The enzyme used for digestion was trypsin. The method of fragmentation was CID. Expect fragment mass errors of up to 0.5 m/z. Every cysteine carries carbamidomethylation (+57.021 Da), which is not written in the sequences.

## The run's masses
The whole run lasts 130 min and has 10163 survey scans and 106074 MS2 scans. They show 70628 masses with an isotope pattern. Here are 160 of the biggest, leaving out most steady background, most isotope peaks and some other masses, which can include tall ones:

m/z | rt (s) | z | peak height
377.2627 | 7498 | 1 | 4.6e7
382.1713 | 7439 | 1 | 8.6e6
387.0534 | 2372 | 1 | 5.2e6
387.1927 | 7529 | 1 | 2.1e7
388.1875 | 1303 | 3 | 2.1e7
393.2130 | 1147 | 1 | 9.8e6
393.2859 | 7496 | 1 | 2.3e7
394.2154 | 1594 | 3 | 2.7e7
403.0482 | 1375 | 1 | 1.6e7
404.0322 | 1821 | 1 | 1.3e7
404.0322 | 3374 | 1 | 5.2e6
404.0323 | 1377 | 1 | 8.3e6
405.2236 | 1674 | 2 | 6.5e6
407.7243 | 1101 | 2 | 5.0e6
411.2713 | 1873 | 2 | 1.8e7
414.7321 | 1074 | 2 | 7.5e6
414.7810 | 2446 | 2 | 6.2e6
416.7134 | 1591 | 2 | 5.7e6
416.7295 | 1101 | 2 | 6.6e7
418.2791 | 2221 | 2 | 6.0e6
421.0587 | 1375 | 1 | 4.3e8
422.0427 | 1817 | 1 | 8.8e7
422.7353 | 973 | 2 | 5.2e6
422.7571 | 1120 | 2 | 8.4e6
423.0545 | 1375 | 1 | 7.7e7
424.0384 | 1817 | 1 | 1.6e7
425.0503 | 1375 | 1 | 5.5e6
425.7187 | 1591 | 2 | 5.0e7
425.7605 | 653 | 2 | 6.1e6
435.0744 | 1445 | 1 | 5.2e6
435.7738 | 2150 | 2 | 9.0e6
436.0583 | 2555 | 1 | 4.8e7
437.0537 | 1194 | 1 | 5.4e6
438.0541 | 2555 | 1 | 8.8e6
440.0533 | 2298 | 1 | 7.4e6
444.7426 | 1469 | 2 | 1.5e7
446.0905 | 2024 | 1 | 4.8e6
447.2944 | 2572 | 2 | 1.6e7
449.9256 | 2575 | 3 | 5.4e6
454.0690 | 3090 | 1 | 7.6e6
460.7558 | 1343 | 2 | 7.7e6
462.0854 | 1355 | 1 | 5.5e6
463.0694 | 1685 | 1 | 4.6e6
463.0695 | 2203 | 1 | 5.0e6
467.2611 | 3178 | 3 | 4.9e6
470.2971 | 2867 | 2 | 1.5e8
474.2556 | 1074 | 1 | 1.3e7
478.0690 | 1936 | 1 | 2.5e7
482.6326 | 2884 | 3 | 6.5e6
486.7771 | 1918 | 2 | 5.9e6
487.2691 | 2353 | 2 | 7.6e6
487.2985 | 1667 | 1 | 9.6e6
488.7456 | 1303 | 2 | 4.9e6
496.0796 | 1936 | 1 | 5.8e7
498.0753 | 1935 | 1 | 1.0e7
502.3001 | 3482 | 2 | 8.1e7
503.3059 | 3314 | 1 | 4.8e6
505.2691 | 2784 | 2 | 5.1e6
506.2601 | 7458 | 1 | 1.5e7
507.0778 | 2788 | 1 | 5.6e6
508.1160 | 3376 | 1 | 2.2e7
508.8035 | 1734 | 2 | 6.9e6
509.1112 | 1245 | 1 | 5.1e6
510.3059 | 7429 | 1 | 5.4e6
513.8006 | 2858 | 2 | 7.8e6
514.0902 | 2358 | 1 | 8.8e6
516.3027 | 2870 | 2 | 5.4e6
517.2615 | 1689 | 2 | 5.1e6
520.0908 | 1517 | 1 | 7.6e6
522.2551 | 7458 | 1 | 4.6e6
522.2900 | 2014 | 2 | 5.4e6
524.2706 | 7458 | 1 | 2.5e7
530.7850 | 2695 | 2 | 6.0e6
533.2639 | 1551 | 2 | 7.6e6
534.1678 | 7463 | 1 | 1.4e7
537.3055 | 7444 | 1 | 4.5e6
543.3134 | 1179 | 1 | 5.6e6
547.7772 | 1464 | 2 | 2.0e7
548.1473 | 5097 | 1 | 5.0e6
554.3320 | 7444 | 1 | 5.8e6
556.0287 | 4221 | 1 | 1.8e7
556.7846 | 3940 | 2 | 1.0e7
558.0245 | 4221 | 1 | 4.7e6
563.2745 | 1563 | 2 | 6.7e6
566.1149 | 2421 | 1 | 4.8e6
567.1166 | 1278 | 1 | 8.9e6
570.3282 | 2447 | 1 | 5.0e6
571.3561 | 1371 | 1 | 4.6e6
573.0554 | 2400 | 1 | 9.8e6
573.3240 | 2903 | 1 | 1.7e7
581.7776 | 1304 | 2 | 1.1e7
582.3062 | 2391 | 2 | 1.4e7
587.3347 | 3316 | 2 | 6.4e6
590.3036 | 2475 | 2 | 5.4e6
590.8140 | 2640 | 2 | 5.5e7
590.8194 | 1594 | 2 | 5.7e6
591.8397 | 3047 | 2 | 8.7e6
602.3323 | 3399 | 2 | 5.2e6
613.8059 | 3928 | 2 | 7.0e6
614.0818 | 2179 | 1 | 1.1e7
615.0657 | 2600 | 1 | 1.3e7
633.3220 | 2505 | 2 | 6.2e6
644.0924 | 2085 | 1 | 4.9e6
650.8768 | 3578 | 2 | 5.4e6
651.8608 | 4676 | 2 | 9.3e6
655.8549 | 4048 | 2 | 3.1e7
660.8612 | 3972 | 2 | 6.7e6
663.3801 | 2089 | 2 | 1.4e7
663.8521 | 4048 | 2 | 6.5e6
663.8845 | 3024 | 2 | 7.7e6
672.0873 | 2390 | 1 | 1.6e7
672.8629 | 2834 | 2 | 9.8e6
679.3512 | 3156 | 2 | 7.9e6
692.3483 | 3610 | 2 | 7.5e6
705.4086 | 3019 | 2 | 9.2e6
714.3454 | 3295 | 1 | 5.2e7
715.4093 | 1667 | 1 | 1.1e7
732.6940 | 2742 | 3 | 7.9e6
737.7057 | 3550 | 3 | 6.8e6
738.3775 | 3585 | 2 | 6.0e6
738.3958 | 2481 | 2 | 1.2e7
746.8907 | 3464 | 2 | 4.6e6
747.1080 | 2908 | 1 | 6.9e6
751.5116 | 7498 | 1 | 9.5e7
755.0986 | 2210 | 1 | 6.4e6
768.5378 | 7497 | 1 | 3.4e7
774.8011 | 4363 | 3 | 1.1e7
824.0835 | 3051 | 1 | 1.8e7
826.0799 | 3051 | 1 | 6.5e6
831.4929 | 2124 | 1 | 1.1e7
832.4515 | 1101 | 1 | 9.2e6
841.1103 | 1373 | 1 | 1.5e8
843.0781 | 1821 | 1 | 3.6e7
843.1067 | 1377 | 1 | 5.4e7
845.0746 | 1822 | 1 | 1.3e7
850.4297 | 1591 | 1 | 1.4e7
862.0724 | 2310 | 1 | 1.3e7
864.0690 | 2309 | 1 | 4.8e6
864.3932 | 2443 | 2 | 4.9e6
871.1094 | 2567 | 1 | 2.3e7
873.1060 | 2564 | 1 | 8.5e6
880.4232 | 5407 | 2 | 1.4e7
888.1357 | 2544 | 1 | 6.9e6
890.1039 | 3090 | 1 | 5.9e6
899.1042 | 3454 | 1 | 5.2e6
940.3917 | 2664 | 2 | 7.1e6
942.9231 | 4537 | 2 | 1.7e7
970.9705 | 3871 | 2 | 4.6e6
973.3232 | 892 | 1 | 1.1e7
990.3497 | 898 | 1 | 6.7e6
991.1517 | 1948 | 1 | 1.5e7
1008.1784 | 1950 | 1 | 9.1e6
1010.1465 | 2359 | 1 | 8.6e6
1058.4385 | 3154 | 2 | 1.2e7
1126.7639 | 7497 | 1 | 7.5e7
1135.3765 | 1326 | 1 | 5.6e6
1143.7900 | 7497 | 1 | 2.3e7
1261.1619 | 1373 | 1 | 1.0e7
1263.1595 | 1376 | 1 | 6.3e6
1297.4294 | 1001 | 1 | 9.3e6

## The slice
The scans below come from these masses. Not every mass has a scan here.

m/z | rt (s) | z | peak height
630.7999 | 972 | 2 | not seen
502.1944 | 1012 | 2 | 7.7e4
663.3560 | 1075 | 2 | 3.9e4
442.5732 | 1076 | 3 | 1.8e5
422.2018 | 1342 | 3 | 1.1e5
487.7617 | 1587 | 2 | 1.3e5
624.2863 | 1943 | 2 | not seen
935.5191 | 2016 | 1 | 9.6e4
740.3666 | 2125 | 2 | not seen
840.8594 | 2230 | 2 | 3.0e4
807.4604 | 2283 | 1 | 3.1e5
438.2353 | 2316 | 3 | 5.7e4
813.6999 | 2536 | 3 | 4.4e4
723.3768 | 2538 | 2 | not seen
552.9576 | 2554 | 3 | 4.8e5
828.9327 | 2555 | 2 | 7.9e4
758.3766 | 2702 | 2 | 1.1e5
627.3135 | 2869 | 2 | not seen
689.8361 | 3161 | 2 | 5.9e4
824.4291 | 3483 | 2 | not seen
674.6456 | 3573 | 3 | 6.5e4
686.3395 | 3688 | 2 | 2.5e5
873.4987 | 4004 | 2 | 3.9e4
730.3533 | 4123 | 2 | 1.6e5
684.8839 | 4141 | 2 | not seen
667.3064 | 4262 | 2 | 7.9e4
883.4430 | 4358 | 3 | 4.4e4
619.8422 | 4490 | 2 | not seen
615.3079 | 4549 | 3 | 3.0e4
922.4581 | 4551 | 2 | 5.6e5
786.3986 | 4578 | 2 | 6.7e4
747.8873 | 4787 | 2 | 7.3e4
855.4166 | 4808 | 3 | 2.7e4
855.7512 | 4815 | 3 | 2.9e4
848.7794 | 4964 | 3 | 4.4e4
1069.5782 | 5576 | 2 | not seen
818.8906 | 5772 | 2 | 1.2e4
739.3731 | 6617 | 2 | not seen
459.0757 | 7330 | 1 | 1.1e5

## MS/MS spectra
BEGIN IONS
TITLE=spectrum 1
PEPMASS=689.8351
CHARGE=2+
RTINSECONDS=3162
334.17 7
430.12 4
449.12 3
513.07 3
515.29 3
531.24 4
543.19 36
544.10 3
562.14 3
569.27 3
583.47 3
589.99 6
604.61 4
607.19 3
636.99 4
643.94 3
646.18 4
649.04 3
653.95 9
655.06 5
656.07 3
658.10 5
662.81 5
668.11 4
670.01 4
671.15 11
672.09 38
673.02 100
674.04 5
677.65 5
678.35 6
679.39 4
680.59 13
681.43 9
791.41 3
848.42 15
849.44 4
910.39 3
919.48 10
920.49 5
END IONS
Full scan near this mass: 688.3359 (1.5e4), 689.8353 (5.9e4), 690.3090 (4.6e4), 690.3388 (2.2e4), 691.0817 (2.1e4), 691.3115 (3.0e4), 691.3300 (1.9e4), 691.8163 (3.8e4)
Call: AESTAAGLM(+15.99)DQLR (prob. 99%)
Ions assigned: 848.42 (y7 or b9), 680.59 (p-18^2), 919.48 (y8), 678.35 (y5), 920.49 (y8 iso1), 791.41 (y6)

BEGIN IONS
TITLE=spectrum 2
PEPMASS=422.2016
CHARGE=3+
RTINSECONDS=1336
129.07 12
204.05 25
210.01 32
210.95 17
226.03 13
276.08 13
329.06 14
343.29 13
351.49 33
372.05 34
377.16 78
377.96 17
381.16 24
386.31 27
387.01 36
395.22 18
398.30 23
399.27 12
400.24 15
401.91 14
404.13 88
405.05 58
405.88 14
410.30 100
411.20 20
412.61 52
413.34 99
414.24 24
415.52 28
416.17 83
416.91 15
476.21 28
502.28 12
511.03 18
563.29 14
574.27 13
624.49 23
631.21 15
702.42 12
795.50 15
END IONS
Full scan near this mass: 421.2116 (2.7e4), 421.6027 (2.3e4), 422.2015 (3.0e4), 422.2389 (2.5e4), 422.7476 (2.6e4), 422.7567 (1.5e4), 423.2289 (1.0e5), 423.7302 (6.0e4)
Call: QSHSDFSVTTR (prob. 95%)
Ions assigned: 413.34 (y7^2), 416.17 (p-18^3), 377.16 (y3), 351.49 (b6^2), 476.21 (y4), 386.31 (b7-18^2), 395.22 (b7^2), 563.29 (y5), 276.08 (y2), 702.42 (b6)

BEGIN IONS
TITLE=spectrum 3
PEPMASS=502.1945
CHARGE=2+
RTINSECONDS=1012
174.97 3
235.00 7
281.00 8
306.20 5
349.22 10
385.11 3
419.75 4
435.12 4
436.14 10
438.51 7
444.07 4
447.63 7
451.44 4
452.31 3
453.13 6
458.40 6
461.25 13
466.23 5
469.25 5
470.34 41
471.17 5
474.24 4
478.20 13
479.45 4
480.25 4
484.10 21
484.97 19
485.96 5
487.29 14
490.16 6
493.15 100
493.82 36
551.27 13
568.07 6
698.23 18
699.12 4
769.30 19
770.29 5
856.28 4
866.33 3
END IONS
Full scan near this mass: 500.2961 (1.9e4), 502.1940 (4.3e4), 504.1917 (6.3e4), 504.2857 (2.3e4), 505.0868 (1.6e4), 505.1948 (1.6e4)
Call: M(+15.99)SAM(+15.99)DSSSR (prob. 99%)
Ions assigned: 493.15 (p-18^2), 769.30 (y7), 698.23 (y6), 551.27 (y5), 436.14 (y4), 349.22 (y3), 235.00 (b2), 568.07 (b5), 453.13 (b4), 770.29 (y7 iso1), 306.20 (b3), 699.12 (y6 iso1), 856.28 (y8), 435.12 (b4-18), 385.11 (y7^2), 174.97 (y1)

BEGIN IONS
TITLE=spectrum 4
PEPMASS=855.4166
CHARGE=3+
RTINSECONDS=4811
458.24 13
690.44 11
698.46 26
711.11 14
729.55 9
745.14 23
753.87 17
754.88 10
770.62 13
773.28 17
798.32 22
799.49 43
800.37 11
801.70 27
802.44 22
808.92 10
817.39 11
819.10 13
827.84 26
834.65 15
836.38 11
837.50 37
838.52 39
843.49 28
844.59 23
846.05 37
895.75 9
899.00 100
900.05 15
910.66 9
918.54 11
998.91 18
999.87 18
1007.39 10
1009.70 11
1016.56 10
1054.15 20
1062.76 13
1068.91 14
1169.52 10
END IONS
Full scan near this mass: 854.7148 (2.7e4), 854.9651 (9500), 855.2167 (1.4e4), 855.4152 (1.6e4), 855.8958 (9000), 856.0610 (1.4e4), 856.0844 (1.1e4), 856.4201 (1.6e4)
Call: IASADCFLFGSPEYNYSIATPLK (prob. 90%)
Ions assigned: 698.46 (y12^2 or b13^2), 1054.15 (y18^2 or b19^2), 770.62 (y14^2), 458.24 (y4 or b5), 918.54 (b16^2), 1009.70 (b18-18^2), 1169.52 (b11 or y10), 1007.39 (b9-18), 729.55 (y7)

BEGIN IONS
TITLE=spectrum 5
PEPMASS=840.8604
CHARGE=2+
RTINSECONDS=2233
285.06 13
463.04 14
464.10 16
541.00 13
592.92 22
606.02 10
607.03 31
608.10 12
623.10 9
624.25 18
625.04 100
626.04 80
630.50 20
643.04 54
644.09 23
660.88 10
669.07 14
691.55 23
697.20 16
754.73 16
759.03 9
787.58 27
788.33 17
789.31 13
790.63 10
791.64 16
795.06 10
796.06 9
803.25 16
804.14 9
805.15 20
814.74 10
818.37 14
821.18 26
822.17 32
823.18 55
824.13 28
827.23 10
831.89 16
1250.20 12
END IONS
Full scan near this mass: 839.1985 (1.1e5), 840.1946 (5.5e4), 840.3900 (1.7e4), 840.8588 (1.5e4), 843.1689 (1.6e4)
Call: (+42.01)-MDSGGGDSSGSAGAAAAAAK (prob. 90%)
Ions assigned: 625.04 (y16^2), 630.50 (y8), 788.33 (y10), 831.89 (p-18^2), 818.37 (b9-18)

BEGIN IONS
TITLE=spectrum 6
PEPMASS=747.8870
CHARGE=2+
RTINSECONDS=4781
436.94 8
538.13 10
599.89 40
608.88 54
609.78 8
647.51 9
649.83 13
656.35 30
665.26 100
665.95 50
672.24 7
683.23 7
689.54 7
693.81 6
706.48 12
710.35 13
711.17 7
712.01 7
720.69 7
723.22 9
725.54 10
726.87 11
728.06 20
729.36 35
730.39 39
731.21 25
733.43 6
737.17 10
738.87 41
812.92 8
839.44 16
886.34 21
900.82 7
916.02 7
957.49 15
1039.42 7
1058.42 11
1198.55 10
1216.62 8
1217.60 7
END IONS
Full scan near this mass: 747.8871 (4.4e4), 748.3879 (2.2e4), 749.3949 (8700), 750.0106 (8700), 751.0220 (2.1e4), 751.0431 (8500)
Call: QVVTEVTEATSALF (prob. 90%)
Ions assigned: 738.87 (p-18^2), 656.35 (b6), 886.34 (b8), 839.44 (y8), 957.49 (b9), 1058.42 (b10), 1198.55 (b12-18), 538.13 (y5), 1216.62 (b12), 436.94 (y4), 1217.60 (b12 iso1)

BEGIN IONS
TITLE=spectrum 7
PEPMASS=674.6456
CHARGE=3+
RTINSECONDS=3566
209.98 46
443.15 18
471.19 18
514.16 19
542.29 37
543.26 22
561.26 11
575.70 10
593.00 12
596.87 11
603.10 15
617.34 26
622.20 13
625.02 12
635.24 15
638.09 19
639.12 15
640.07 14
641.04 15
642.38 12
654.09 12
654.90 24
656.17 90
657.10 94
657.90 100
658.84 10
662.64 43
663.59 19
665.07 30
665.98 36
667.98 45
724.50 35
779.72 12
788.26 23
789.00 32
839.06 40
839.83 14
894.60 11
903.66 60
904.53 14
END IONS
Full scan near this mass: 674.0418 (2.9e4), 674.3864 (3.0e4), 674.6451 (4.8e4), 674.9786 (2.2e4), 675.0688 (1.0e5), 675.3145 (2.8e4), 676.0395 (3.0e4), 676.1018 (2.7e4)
Call: TDETQITMQHFESAIDR (prob. 99%)
Ions assigned: 657.90 (b11-18^2), 903.66 (y15^2), 667.98 (y11^2), 839.06 (y14^2), 724.50 (y12^2), 617.34 (y10^2), 788.26 (y13^2), 894.60 (y15-18^2), 561.26 (y5)

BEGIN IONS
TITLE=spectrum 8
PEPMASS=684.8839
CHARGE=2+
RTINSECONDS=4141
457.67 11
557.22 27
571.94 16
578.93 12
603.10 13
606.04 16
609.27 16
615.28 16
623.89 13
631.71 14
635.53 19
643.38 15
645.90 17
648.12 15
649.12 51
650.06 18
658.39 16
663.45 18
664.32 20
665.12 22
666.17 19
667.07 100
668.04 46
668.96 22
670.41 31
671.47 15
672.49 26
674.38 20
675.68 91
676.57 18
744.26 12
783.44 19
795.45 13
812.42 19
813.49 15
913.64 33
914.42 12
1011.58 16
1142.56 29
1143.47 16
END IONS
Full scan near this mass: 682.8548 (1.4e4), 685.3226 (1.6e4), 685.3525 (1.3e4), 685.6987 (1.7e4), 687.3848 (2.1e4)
Call: LLDDEILPALEK (prob. 90%)
Ions assigned: 675.68 (p-18^2), 670.41 (y6), 1142.56 (y10), 557.22 (y5), 812.42 (b7), 783.44 (y7), 571.94 (y10^2), 1143.47 (y10 iso1), 671.47 (y6 iso1)

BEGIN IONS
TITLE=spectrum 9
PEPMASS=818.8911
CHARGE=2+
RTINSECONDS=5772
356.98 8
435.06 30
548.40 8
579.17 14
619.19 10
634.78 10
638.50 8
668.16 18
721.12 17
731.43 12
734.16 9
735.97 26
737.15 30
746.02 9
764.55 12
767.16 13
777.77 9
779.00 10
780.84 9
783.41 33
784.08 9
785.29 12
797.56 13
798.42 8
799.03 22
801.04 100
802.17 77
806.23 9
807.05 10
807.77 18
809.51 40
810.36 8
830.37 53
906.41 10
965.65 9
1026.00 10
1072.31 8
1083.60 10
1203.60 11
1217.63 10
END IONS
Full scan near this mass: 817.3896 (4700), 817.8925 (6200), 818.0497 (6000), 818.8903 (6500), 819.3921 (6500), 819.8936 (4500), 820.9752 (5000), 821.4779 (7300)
Call: DWWQDASEALFLR (prob. 99%)
Ions assigned: 809.51 (p-18^2), 435.06 (y3), 668.16 (y11^2), 785.29 (b6-17), 906.41 (y8), 619.19 (y5), 784.08 (b6-18), 1072.31 (b9-17), 548.40 (y4)

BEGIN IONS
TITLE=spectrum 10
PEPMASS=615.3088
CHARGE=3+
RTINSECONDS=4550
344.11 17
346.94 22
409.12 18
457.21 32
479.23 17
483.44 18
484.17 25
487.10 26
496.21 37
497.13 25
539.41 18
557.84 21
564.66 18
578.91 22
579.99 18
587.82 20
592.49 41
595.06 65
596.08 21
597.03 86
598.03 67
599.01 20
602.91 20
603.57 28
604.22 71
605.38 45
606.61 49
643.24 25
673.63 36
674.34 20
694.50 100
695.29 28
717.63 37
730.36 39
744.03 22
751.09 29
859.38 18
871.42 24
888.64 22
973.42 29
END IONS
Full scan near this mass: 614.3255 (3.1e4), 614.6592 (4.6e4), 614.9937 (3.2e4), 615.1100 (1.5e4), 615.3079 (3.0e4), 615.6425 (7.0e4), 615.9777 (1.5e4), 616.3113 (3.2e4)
Call: VDEIFGPINESYFSVK (prob. 98%)
Ions assigned: 694.50 (y12^2), 604.22 (b5), 592.49 (y10^2), 730.36 (y6), 457.21 (b4), 973.42 (y8), 751.09 (y13^2), 487.10 (y8^2), 484.17 (b9-18^2), 643.24 (y5 or b6-18), 871.42 (b8), 557.84 (b10^2), 859.38 (y7), 344.11 (b3)

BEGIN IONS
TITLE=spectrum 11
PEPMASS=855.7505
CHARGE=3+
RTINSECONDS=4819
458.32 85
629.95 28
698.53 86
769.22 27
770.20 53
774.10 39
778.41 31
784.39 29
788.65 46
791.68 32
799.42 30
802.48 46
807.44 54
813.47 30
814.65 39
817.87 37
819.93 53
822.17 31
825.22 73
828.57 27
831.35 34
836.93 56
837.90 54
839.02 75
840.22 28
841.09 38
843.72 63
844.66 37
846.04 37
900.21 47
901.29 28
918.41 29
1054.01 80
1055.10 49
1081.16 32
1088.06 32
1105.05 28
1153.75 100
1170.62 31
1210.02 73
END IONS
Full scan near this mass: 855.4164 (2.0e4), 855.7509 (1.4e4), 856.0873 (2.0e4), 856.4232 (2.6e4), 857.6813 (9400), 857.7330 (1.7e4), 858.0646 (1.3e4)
Call: IASADCFLFGSPEYNYSIATPLK isolated at M+1 (prob. 60%)
Ions assigned: 698.53 (y12^2 or b13^2), 458.32 (y4 or b5), 1054.01 (y18^2 or b19^2), 1210.02 (b22^2), 836.93 (b15^2), 770.20 (y14^2), 918.41 (b16^2)

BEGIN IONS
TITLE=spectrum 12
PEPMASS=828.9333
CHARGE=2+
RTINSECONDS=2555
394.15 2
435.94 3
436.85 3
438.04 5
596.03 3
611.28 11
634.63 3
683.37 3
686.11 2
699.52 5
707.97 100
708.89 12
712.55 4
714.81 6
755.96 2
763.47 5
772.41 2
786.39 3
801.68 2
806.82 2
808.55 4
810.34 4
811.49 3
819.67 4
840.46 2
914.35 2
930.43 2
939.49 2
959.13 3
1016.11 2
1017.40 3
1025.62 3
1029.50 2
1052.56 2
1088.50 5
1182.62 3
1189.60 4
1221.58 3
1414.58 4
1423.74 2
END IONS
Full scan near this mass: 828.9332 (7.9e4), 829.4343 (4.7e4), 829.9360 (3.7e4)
Call: LEPGATASHAFVLESK (prob. 99%)
Ions assigned: 707.97 (y14^2), 1088.50 (y10), 1189.60 (y11), 1414.58 (y14), 1017.40 (y9), 930.43 (y8), 1423.74 (b14), 772.41 (y15^2)

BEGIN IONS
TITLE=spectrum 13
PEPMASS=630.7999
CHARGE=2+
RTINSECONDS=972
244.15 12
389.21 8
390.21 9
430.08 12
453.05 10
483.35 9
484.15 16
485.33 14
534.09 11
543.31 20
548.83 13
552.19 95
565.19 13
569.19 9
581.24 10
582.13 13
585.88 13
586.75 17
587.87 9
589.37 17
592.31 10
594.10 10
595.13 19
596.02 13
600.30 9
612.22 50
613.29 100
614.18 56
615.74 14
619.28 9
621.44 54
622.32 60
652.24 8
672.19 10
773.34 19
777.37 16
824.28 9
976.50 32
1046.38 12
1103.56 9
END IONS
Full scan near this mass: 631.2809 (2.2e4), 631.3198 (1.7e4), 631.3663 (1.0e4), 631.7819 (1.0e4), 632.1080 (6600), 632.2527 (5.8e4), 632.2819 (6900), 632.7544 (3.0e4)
Call: NGLAQGQGSDASR (prob. 90%)
Ions assigned: 621.44 (p-18^2), 976.50 (y10), 484.15 (b5), 777.37 (y8), 244.15 (y2-18), 592.31 (y6), 389.21 (y8^2), 652.24 (b7-17)

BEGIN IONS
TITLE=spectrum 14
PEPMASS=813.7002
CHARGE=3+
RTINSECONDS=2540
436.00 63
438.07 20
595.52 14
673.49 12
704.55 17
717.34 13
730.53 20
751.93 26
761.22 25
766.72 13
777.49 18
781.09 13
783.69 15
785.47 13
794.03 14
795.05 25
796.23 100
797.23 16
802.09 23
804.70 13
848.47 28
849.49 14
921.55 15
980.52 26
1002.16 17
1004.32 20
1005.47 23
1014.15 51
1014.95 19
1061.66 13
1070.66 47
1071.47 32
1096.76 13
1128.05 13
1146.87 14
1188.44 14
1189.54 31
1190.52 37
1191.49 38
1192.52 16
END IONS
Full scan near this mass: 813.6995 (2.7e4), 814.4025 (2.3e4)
Call: GCQSGPCTASGGGGGGSGVSVESVVTK (prob. 60%)
Ions assigned: 796.23 (b19^2 or y19^2), 1191.49 (y26^2), 848.47 (y8), 761.22 (y7 or y18^2), 1004.32 (y10 or y23^2), 1146.87 (b26^2), 849.49 (y8 iso1), 1096.76 (b25^2), 717.34 (y17^2)

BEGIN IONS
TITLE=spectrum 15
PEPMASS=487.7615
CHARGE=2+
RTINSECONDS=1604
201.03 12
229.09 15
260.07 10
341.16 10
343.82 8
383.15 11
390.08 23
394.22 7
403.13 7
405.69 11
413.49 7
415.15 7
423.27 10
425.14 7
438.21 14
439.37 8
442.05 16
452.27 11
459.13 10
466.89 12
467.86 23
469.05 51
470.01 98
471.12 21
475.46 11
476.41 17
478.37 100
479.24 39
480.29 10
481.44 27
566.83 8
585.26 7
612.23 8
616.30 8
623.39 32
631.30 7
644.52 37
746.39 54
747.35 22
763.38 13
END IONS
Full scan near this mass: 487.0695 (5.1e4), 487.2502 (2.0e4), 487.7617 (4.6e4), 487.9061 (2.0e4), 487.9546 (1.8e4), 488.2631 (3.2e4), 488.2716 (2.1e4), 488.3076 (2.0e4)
Call: VEDQLSVGK (prob. 95%)
Ions assigned: 478.37 (p-18^2), 746.39 (y7), 390.08 (y4), 747.35 (y7 iso1), 229.09 (b2), 438.21 (y8^2), 201.03 (a2), 631.30 (y6), 585.26 (b5)

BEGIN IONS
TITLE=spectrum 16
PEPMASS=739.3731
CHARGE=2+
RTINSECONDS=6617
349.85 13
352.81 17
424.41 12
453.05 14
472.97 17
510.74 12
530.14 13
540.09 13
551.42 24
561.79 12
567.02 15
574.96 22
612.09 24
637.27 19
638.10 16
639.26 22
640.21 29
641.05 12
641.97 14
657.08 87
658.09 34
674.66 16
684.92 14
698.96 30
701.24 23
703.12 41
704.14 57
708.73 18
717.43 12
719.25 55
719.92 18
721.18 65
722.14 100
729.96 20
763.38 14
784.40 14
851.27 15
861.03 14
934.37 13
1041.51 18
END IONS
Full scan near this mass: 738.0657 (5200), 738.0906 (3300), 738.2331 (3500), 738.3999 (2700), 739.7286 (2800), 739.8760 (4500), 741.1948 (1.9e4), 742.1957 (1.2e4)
Call: (-17.03)-QVVTEVTEATSALF (prob. 90%)
Ions assigned: 639.26 (b6), 1041.51 (b10), 851.27 (b8-18), 540.09 (b5)

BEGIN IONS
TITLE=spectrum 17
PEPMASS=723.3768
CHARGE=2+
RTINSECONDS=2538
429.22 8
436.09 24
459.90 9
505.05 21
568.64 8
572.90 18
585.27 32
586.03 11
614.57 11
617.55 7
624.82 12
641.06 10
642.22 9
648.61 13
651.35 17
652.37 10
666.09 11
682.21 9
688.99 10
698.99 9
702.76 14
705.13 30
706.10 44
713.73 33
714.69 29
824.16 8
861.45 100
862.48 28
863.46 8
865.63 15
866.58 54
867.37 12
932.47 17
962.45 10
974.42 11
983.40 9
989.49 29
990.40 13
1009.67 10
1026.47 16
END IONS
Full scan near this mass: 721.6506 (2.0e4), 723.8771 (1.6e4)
Call: LDDLGAPISTSQTK (prob. 90%)
Ions assigned: 861.45 (y8), 585.27 (b6), 989.49 (y10), 862.48 (y8 iso1), 651.35 (y6), 932.47 (y9), 990.40 (y10 iso1), 983.40 (b10), 682.21 (b7), 429.22 (a4)

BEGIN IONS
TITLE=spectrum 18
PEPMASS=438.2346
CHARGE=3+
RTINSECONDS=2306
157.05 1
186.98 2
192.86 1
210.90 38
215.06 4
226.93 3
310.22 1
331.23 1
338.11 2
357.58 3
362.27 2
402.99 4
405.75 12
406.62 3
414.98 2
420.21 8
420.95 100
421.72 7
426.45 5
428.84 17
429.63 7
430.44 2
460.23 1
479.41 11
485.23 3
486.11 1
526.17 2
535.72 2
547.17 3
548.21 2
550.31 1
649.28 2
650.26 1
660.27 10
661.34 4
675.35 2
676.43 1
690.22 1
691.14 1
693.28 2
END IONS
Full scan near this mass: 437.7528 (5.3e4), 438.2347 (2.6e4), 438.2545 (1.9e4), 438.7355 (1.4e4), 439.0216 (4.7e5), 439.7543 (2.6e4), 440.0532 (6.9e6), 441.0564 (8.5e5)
Call: unassigned

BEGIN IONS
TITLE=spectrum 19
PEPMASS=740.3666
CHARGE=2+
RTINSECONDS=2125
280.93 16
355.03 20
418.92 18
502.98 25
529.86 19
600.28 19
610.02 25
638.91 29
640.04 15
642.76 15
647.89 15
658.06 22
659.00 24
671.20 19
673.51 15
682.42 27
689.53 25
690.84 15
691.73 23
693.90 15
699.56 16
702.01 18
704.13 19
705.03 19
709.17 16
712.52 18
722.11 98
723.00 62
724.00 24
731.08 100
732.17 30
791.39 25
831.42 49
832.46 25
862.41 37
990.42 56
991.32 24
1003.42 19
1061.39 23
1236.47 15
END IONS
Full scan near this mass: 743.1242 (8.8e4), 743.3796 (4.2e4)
Call: FIGTAGAANSTMNPK (prob. 99%)
Ions assigned: 731.08 (p-18^2), 990.42 (y10), 862.41 (y8), 791.39 (y7), 689.53 (b8), 1061.39 (y11), 600.28 (b7-18), 671.20 (b8-18), 1236.47 (b13)

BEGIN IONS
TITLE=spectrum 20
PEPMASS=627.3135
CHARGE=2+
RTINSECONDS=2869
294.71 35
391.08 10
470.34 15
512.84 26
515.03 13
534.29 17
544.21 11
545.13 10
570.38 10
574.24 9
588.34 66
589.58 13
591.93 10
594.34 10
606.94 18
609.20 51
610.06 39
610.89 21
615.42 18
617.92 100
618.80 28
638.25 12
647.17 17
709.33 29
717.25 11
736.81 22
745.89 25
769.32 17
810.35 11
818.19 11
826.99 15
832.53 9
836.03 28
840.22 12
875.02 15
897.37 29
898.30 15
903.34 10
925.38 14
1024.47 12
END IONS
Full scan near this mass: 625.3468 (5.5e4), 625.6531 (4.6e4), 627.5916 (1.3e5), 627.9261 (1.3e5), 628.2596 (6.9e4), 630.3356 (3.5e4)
Call: SVGLGATCDFVK (prob. 90%)
Ions assigned: 617.92 (p-18^2), 897.37 (y8), 534.29 (y10^2), 769.32 (y6), 898.30 (y8 iso1), 840.22 (y7)

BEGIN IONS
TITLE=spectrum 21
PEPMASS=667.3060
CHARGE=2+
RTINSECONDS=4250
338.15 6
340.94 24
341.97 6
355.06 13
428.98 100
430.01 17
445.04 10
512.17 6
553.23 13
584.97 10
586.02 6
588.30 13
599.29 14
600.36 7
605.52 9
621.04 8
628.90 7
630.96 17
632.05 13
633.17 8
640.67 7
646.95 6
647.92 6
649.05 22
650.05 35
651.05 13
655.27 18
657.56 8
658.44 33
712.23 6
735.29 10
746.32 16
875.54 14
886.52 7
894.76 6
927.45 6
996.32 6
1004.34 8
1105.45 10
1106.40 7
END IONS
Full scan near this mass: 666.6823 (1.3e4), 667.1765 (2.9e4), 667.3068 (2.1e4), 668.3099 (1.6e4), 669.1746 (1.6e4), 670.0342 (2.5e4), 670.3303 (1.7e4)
Call: DITEEFFNYR (prob. 99%)
Ions assigned: 658.44 (p-18^2), 746.32 (y5), 599.29 (y4), 875.54 (y6), 553.23 (y8^2), 588.30 (b5), 735.29 (b6), 1105.45 (y8), 1004.34 (y7), 1106.40 (y8 iso1), 600.36 (y4 iso1), 338.15 (y2), 996.32 (b8)

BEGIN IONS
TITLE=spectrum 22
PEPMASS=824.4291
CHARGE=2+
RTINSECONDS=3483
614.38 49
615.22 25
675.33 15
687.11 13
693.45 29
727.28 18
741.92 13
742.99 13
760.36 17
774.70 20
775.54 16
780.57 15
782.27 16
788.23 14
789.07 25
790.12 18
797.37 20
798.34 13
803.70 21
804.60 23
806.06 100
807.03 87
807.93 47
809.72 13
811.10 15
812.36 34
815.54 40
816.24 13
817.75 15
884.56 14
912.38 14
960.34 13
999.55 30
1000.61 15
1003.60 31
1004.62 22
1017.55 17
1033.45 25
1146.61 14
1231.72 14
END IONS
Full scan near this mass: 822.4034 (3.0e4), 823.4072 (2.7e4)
Call: LSDNAFSGQIPASLAR isolated at M+1 (prob. 85%)
Ions assigned: 614.38 (y6), 999.55 (y10), 1033.45 (b10), 615.22 (y6 iso1), 727.28 (y7), 1000.61 (y10 iso1), 912.38 (y9), 1146.61 (y11)

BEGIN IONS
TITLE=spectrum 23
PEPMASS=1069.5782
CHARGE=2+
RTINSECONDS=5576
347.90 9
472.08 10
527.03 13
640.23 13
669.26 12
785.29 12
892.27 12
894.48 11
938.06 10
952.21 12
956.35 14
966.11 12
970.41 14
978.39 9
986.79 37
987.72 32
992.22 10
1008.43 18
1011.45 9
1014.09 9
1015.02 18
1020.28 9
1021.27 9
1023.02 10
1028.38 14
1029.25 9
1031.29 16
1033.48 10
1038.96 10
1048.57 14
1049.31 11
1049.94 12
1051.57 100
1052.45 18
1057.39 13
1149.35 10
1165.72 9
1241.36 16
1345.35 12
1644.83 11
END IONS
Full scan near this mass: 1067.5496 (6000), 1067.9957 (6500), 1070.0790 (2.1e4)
Call: unknown

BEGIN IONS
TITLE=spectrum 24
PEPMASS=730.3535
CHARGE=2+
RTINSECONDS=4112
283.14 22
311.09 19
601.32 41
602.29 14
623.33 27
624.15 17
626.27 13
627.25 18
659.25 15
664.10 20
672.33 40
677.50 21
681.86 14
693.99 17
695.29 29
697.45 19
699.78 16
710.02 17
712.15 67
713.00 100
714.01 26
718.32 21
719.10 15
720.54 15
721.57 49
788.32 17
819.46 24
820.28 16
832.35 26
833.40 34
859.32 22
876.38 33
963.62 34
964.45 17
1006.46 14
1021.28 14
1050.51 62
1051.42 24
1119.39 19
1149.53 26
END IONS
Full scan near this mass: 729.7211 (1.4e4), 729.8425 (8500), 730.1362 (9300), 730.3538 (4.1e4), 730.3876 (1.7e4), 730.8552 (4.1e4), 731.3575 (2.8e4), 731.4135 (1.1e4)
Call: YFVSSGFAFIHAN (prob. 99%)
Ions assigned: 1050.51 (y10), 721.57 (p-18^2), 601.32 (y5), 672.33 (y6), 963.62 (y9), 876.38 (y8), 623.33 (b6-18), 1149.53 (y11), 819.46 (y7), 1051.42 (y10 iso1), 859.32 (b8), 283.14 (a2), 311.09 (b2), 1119.39 (b10), 788.32 (b7), 964.45 (y9 iso1), 820.28 (y7 iso1), 602.29 (y5 iso1), 1006.46 (b9)

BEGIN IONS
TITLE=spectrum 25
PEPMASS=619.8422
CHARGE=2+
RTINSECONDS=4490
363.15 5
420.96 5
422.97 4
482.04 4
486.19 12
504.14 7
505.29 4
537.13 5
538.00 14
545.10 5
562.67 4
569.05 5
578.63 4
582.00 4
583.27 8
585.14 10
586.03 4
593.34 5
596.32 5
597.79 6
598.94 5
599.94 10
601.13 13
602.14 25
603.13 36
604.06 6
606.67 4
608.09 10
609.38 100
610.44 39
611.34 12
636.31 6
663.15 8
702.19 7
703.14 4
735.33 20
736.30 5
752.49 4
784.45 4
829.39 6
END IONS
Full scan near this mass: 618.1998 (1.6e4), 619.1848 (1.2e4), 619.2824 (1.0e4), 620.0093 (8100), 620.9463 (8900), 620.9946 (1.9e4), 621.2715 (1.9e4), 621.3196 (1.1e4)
Call: GVFTVVVDAFGK (prob. 90%)
Ions assigned: 603.13 (b6), 735.33 (y7), 486.19 (b5-18), 585.14 (b6-18), 504.14 (b5), 702.19 (b7), 636.31 (y6), 604.06 (b6 iso1), 537.13 (y5), 736.30 (y7 iso1), 586.03 (b6-18 iso1)

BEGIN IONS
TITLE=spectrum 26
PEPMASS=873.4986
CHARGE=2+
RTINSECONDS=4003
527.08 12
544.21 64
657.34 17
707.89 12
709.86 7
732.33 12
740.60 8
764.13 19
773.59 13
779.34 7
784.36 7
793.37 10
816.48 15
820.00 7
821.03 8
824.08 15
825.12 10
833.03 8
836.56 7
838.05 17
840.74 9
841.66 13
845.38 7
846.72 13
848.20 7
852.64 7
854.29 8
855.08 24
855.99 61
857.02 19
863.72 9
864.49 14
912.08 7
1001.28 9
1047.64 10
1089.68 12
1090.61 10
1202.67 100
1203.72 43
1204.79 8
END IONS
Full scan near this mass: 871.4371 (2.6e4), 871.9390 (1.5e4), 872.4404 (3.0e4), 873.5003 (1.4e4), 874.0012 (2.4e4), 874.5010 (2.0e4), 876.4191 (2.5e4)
Call: LLAGVTIAHGGVIPNINS (prob. 85%)
Ions assigned: 1202.67 (b13), 544.21 (y5), 1203.72 (b13 iso1), 764.13 (b16^2), 657.34 (y6), 864.49 (p-18^2), 1089.68 (b12), 1090.61 (b12 iso1), 821.03 (b17^2)

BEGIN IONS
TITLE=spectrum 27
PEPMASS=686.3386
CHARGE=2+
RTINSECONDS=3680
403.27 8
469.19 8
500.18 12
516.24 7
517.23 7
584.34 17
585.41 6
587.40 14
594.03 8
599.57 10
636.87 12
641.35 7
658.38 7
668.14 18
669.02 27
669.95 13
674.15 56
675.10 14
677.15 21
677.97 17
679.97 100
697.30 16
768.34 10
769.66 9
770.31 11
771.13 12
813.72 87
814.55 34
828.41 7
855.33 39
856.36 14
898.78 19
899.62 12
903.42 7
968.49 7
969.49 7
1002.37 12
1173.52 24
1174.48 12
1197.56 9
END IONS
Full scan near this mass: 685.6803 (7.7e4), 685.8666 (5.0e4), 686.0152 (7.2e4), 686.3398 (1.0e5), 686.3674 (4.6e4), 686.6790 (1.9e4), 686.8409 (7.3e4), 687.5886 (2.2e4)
Call: VVGNFSALDYMR (prob. 99%)
Ions assigned: 855.33 (y7), 1173.52 (y10), 677.15 (p-18^2), 584.34 (y4), 697.30 (y5), 587.40 (y10^2), 856.36 (y7 iso1), 1002.37 (y8), 636.87 (y11^2), 500.18 (b5-17), 1174.48 (y10 iso1), 770.31 (b8-18), 768.34 (y6), 1197.56 (b11), 469.19 (y3), 658.38 (b7-17), 517.23 (b5), 903.42 (b9), 585.41 (y4 iso1)

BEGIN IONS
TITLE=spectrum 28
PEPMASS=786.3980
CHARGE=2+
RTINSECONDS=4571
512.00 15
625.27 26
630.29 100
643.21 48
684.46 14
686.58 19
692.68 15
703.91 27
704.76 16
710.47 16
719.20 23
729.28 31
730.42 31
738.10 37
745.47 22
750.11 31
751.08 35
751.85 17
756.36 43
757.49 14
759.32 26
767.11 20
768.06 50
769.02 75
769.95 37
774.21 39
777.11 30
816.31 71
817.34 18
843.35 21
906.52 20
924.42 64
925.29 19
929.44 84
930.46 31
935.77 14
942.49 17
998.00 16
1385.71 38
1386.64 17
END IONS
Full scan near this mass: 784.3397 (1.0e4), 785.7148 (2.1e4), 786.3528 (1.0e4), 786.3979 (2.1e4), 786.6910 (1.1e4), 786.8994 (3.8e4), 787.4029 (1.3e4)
Call: SVDDLILSVGSGGGGAPA (prob. 90%)
Ions assigned: 630.29 (y9), 929.44 (y12), 816.31 (y11), 924.42 (b9-18), 643.21 (b6), 756.36 (b7), 1385.71 (y16), 930.46 (y12 iso1), 729.28 (y10), 625.27 (b6-18), 843.35 (b8), 925.29 (b9-18 iso1), 817.34 (y11 iso1), 1386.64 (y16 iso1), 942.49 (b9), 757.49 (b7 iso1)

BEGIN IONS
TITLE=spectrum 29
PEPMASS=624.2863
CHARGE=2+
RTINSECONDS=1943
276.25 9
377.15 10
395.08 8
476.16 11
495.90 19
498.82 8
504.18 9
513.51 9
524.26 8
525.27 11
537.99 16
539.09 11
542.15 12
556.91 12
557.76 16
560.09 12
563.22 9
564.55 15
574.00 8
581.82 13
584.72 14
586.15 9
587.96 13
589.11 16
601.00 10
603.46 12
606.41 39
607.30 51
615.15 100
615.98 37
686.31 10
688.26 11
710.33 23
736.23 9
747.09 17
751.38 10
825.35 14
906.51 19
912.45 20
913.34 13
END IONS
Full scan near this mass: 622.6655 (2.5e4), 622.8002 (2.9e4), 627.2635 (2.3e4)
Compared with scan 2, this peptide measures about 17.02 Da lighter. The peaks in common include scan 2's y2, y3, y4 and y5.
Call: (-17.03)-QSHSDFSVTTR (prob. 99%)
Ions assigned: 615.15 (p-18^2), 710.33 (y6), 912.45 (y8), 537.99 (b5), 825.35 (y7), 913.34 (y8 iso1), 476.16 (y4), 525.27 (y9^2), 377.15 (y3), 276.25 (y2), 563.22 (y5), 395.08 (a4)

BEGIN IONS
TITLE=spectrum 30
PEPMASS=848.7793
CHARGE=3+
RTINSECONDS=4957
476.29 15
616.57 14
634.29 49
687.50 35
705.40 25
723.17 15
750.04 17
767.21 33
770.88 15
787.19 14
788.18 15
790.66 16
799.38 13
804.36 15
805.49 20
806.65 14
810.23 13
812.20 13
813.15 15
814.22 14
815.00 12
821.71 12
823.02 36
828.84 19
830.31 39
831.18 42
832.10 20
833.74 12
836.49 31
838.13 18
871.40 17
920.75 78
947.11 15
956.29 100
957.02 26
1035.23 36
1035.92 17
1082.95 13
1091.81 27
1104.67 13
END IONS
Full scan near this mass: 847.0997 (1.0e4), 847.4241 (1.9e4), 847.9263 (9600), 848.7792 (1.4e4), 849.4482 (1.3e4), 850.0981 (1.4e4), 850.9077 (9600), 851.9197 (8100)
Call: LAEPGLHFFNPFAGELVAGTLSTR (prob. 90%)
Ions assigned: 956.29 (b18^2), 920.75 (b17^2), 634.29 (y6), 1035.23 (b20^2), 767.21 (y15^2), 1091.81 (b21^2), 705.40 (y7), 871.40 (b16^2), 750.04 (b14^2), 476.29 (y4), 804.36 (y8), 947.11 (b18-18^2)

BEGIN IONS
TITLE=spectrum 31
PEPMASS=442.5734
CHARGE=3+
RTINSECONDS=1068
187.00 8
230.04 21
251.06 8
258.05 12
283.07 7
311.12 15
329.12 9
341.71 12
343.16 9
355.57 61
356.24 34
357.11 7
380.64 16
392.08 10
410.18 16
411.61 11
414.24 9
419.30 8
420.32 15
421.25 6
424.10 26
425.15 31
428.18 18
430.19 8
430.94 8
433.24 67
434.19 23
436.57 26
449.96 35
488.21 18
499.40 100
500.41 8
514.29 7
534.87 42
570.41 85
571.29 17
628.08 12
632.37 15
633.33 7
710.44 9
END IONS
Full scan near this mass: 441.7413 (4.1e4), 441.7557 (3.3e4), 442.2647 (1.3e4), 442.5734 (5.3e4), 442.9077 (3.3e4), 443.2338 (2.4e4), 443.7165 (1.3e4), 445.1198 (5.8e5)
Call: ADAAVDTPAAKPAK (prob. 99%)
Ions assigned: 499.40 (y10^2), 570.41 (y12^2), 433.24 (b10-18^2), 534.87 (y11^2), 449.96 (y9^2), 425.15 (y4-18), 436.57 (p-18^3), 230.04 (a3), 428.18 (b5), 410.18 (b5-18), 311.12 (b4-18), 258.05 (b3), 341.71 (y7^2), 628.08 (y13^2), 329.12 (b4), 187.00 (b2), 514.29 (y5)

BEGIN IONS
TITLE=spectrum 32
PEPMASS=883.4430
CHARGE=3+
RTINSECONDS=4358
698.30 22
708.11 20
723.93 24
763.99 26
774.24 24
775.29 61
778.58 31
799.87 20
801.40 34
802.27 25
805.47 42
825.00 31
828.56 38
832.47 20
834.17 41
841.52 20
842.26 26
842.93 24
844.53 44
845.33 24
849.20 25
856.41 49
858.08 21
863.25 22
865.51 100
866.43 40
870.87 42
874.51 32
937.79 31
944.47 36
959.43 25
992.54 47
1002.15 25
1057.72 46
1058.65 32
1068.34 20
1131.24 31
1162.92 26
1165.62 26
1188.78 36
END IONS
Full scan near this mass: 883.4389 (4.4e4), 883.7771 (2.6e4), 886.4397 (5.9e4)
Call: TVEALMEGKPNPEVDNYLLFDPR isolated at M+1 (prob. 35%)
Ions assigned: 1057.72 (b19^2), 1188.78 (b21^2), 944.47 (b17^2), 1131.24 (b20^2), 937.79 (y16^2), 1002.15 (y17^2), 959.43 (b9), 774.24 (b7), 863.25 (b16^2)

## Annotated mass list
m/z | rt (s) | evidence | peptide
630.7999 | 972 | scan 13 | NGLAQGQGSDASR
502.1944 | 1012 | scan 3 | M(+15.99)SAM(+15.99)DSSSR
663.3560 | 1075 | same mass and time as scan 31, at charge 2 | ADAAVDTPAAKPAK
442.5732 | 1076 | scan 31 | ADAAVDTPAAKPAK
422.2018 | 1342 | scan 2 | QSHSDFSVTTR
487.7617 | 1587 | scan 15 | VEDQLSVGK
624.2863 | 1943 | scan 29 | (-17.03)-QSHSDFSVTTR
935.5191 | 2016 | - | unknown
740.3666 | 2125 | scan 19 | FIGTAGAANSTMNPK
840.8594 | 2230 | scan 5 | (+42.01)-MDSGGGDSSGSAGAAAAAAK
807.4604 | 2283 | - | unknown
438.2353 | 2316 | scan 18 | unknown
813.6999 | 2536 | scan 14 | GCQSGPCTASGGGGGGSGVSVESVVTK (uncertain)
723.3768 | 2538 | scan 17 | LDDLGAPISTSQTK
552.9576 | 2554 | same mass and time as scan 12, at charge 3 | LEPGATASHAFVLESK
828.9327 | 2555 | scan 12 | LEPGATASHAFVLESK
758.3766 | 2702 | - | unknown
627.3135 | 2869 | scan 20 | SVGLGATCDFVK
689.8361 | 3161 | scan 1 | AESTAAGLM(+15.99)DQLR
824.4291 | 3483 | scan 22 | LSDNAFSGQIPASLAR isolated at M+1
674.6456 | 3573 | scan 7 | TDETQITMQHFESAIDR
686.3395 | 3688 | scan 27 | VVGNFSALDYMR
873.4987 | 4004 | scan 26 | LLAGVTIAHGGVIPNINS
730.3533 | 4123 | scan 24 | YFVSSGFAFIHAN
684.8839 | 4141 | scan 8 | LLDDEILPALEK
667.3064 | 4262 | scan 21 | DITEEFFNYR
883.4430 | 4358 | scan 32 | TVEALMEGKPNPEVDNYLLFDPR isolated at M+1 (only a guess)
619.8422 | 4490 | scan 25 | GVFTVVVDAFGK
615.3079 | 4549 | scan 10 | VDEIFGPINESYFSVK
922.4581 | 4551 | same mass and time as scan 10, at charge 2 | VDEIFGPINESYFSVK
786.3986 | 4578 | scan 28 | SVDDLILSVGSGGGGAPA
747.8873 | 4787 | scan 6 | QVVTEVTEATSALF
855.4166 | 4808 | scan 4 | IASADCFLFGSPEYNYSIATPLK
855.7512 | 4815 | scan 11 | IASADCFLFGSPEYNYSIATPLK isolated at M+1 (uncertain)
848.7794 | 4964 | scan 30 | LAEPGLHFFNPFAGELVAGTLSTR
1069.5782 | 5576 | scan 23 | unknown
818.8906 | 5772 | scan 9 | DWWQDASEALFLR
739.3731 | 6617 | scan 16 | (-17.03)-QVVTEVTEATSALF
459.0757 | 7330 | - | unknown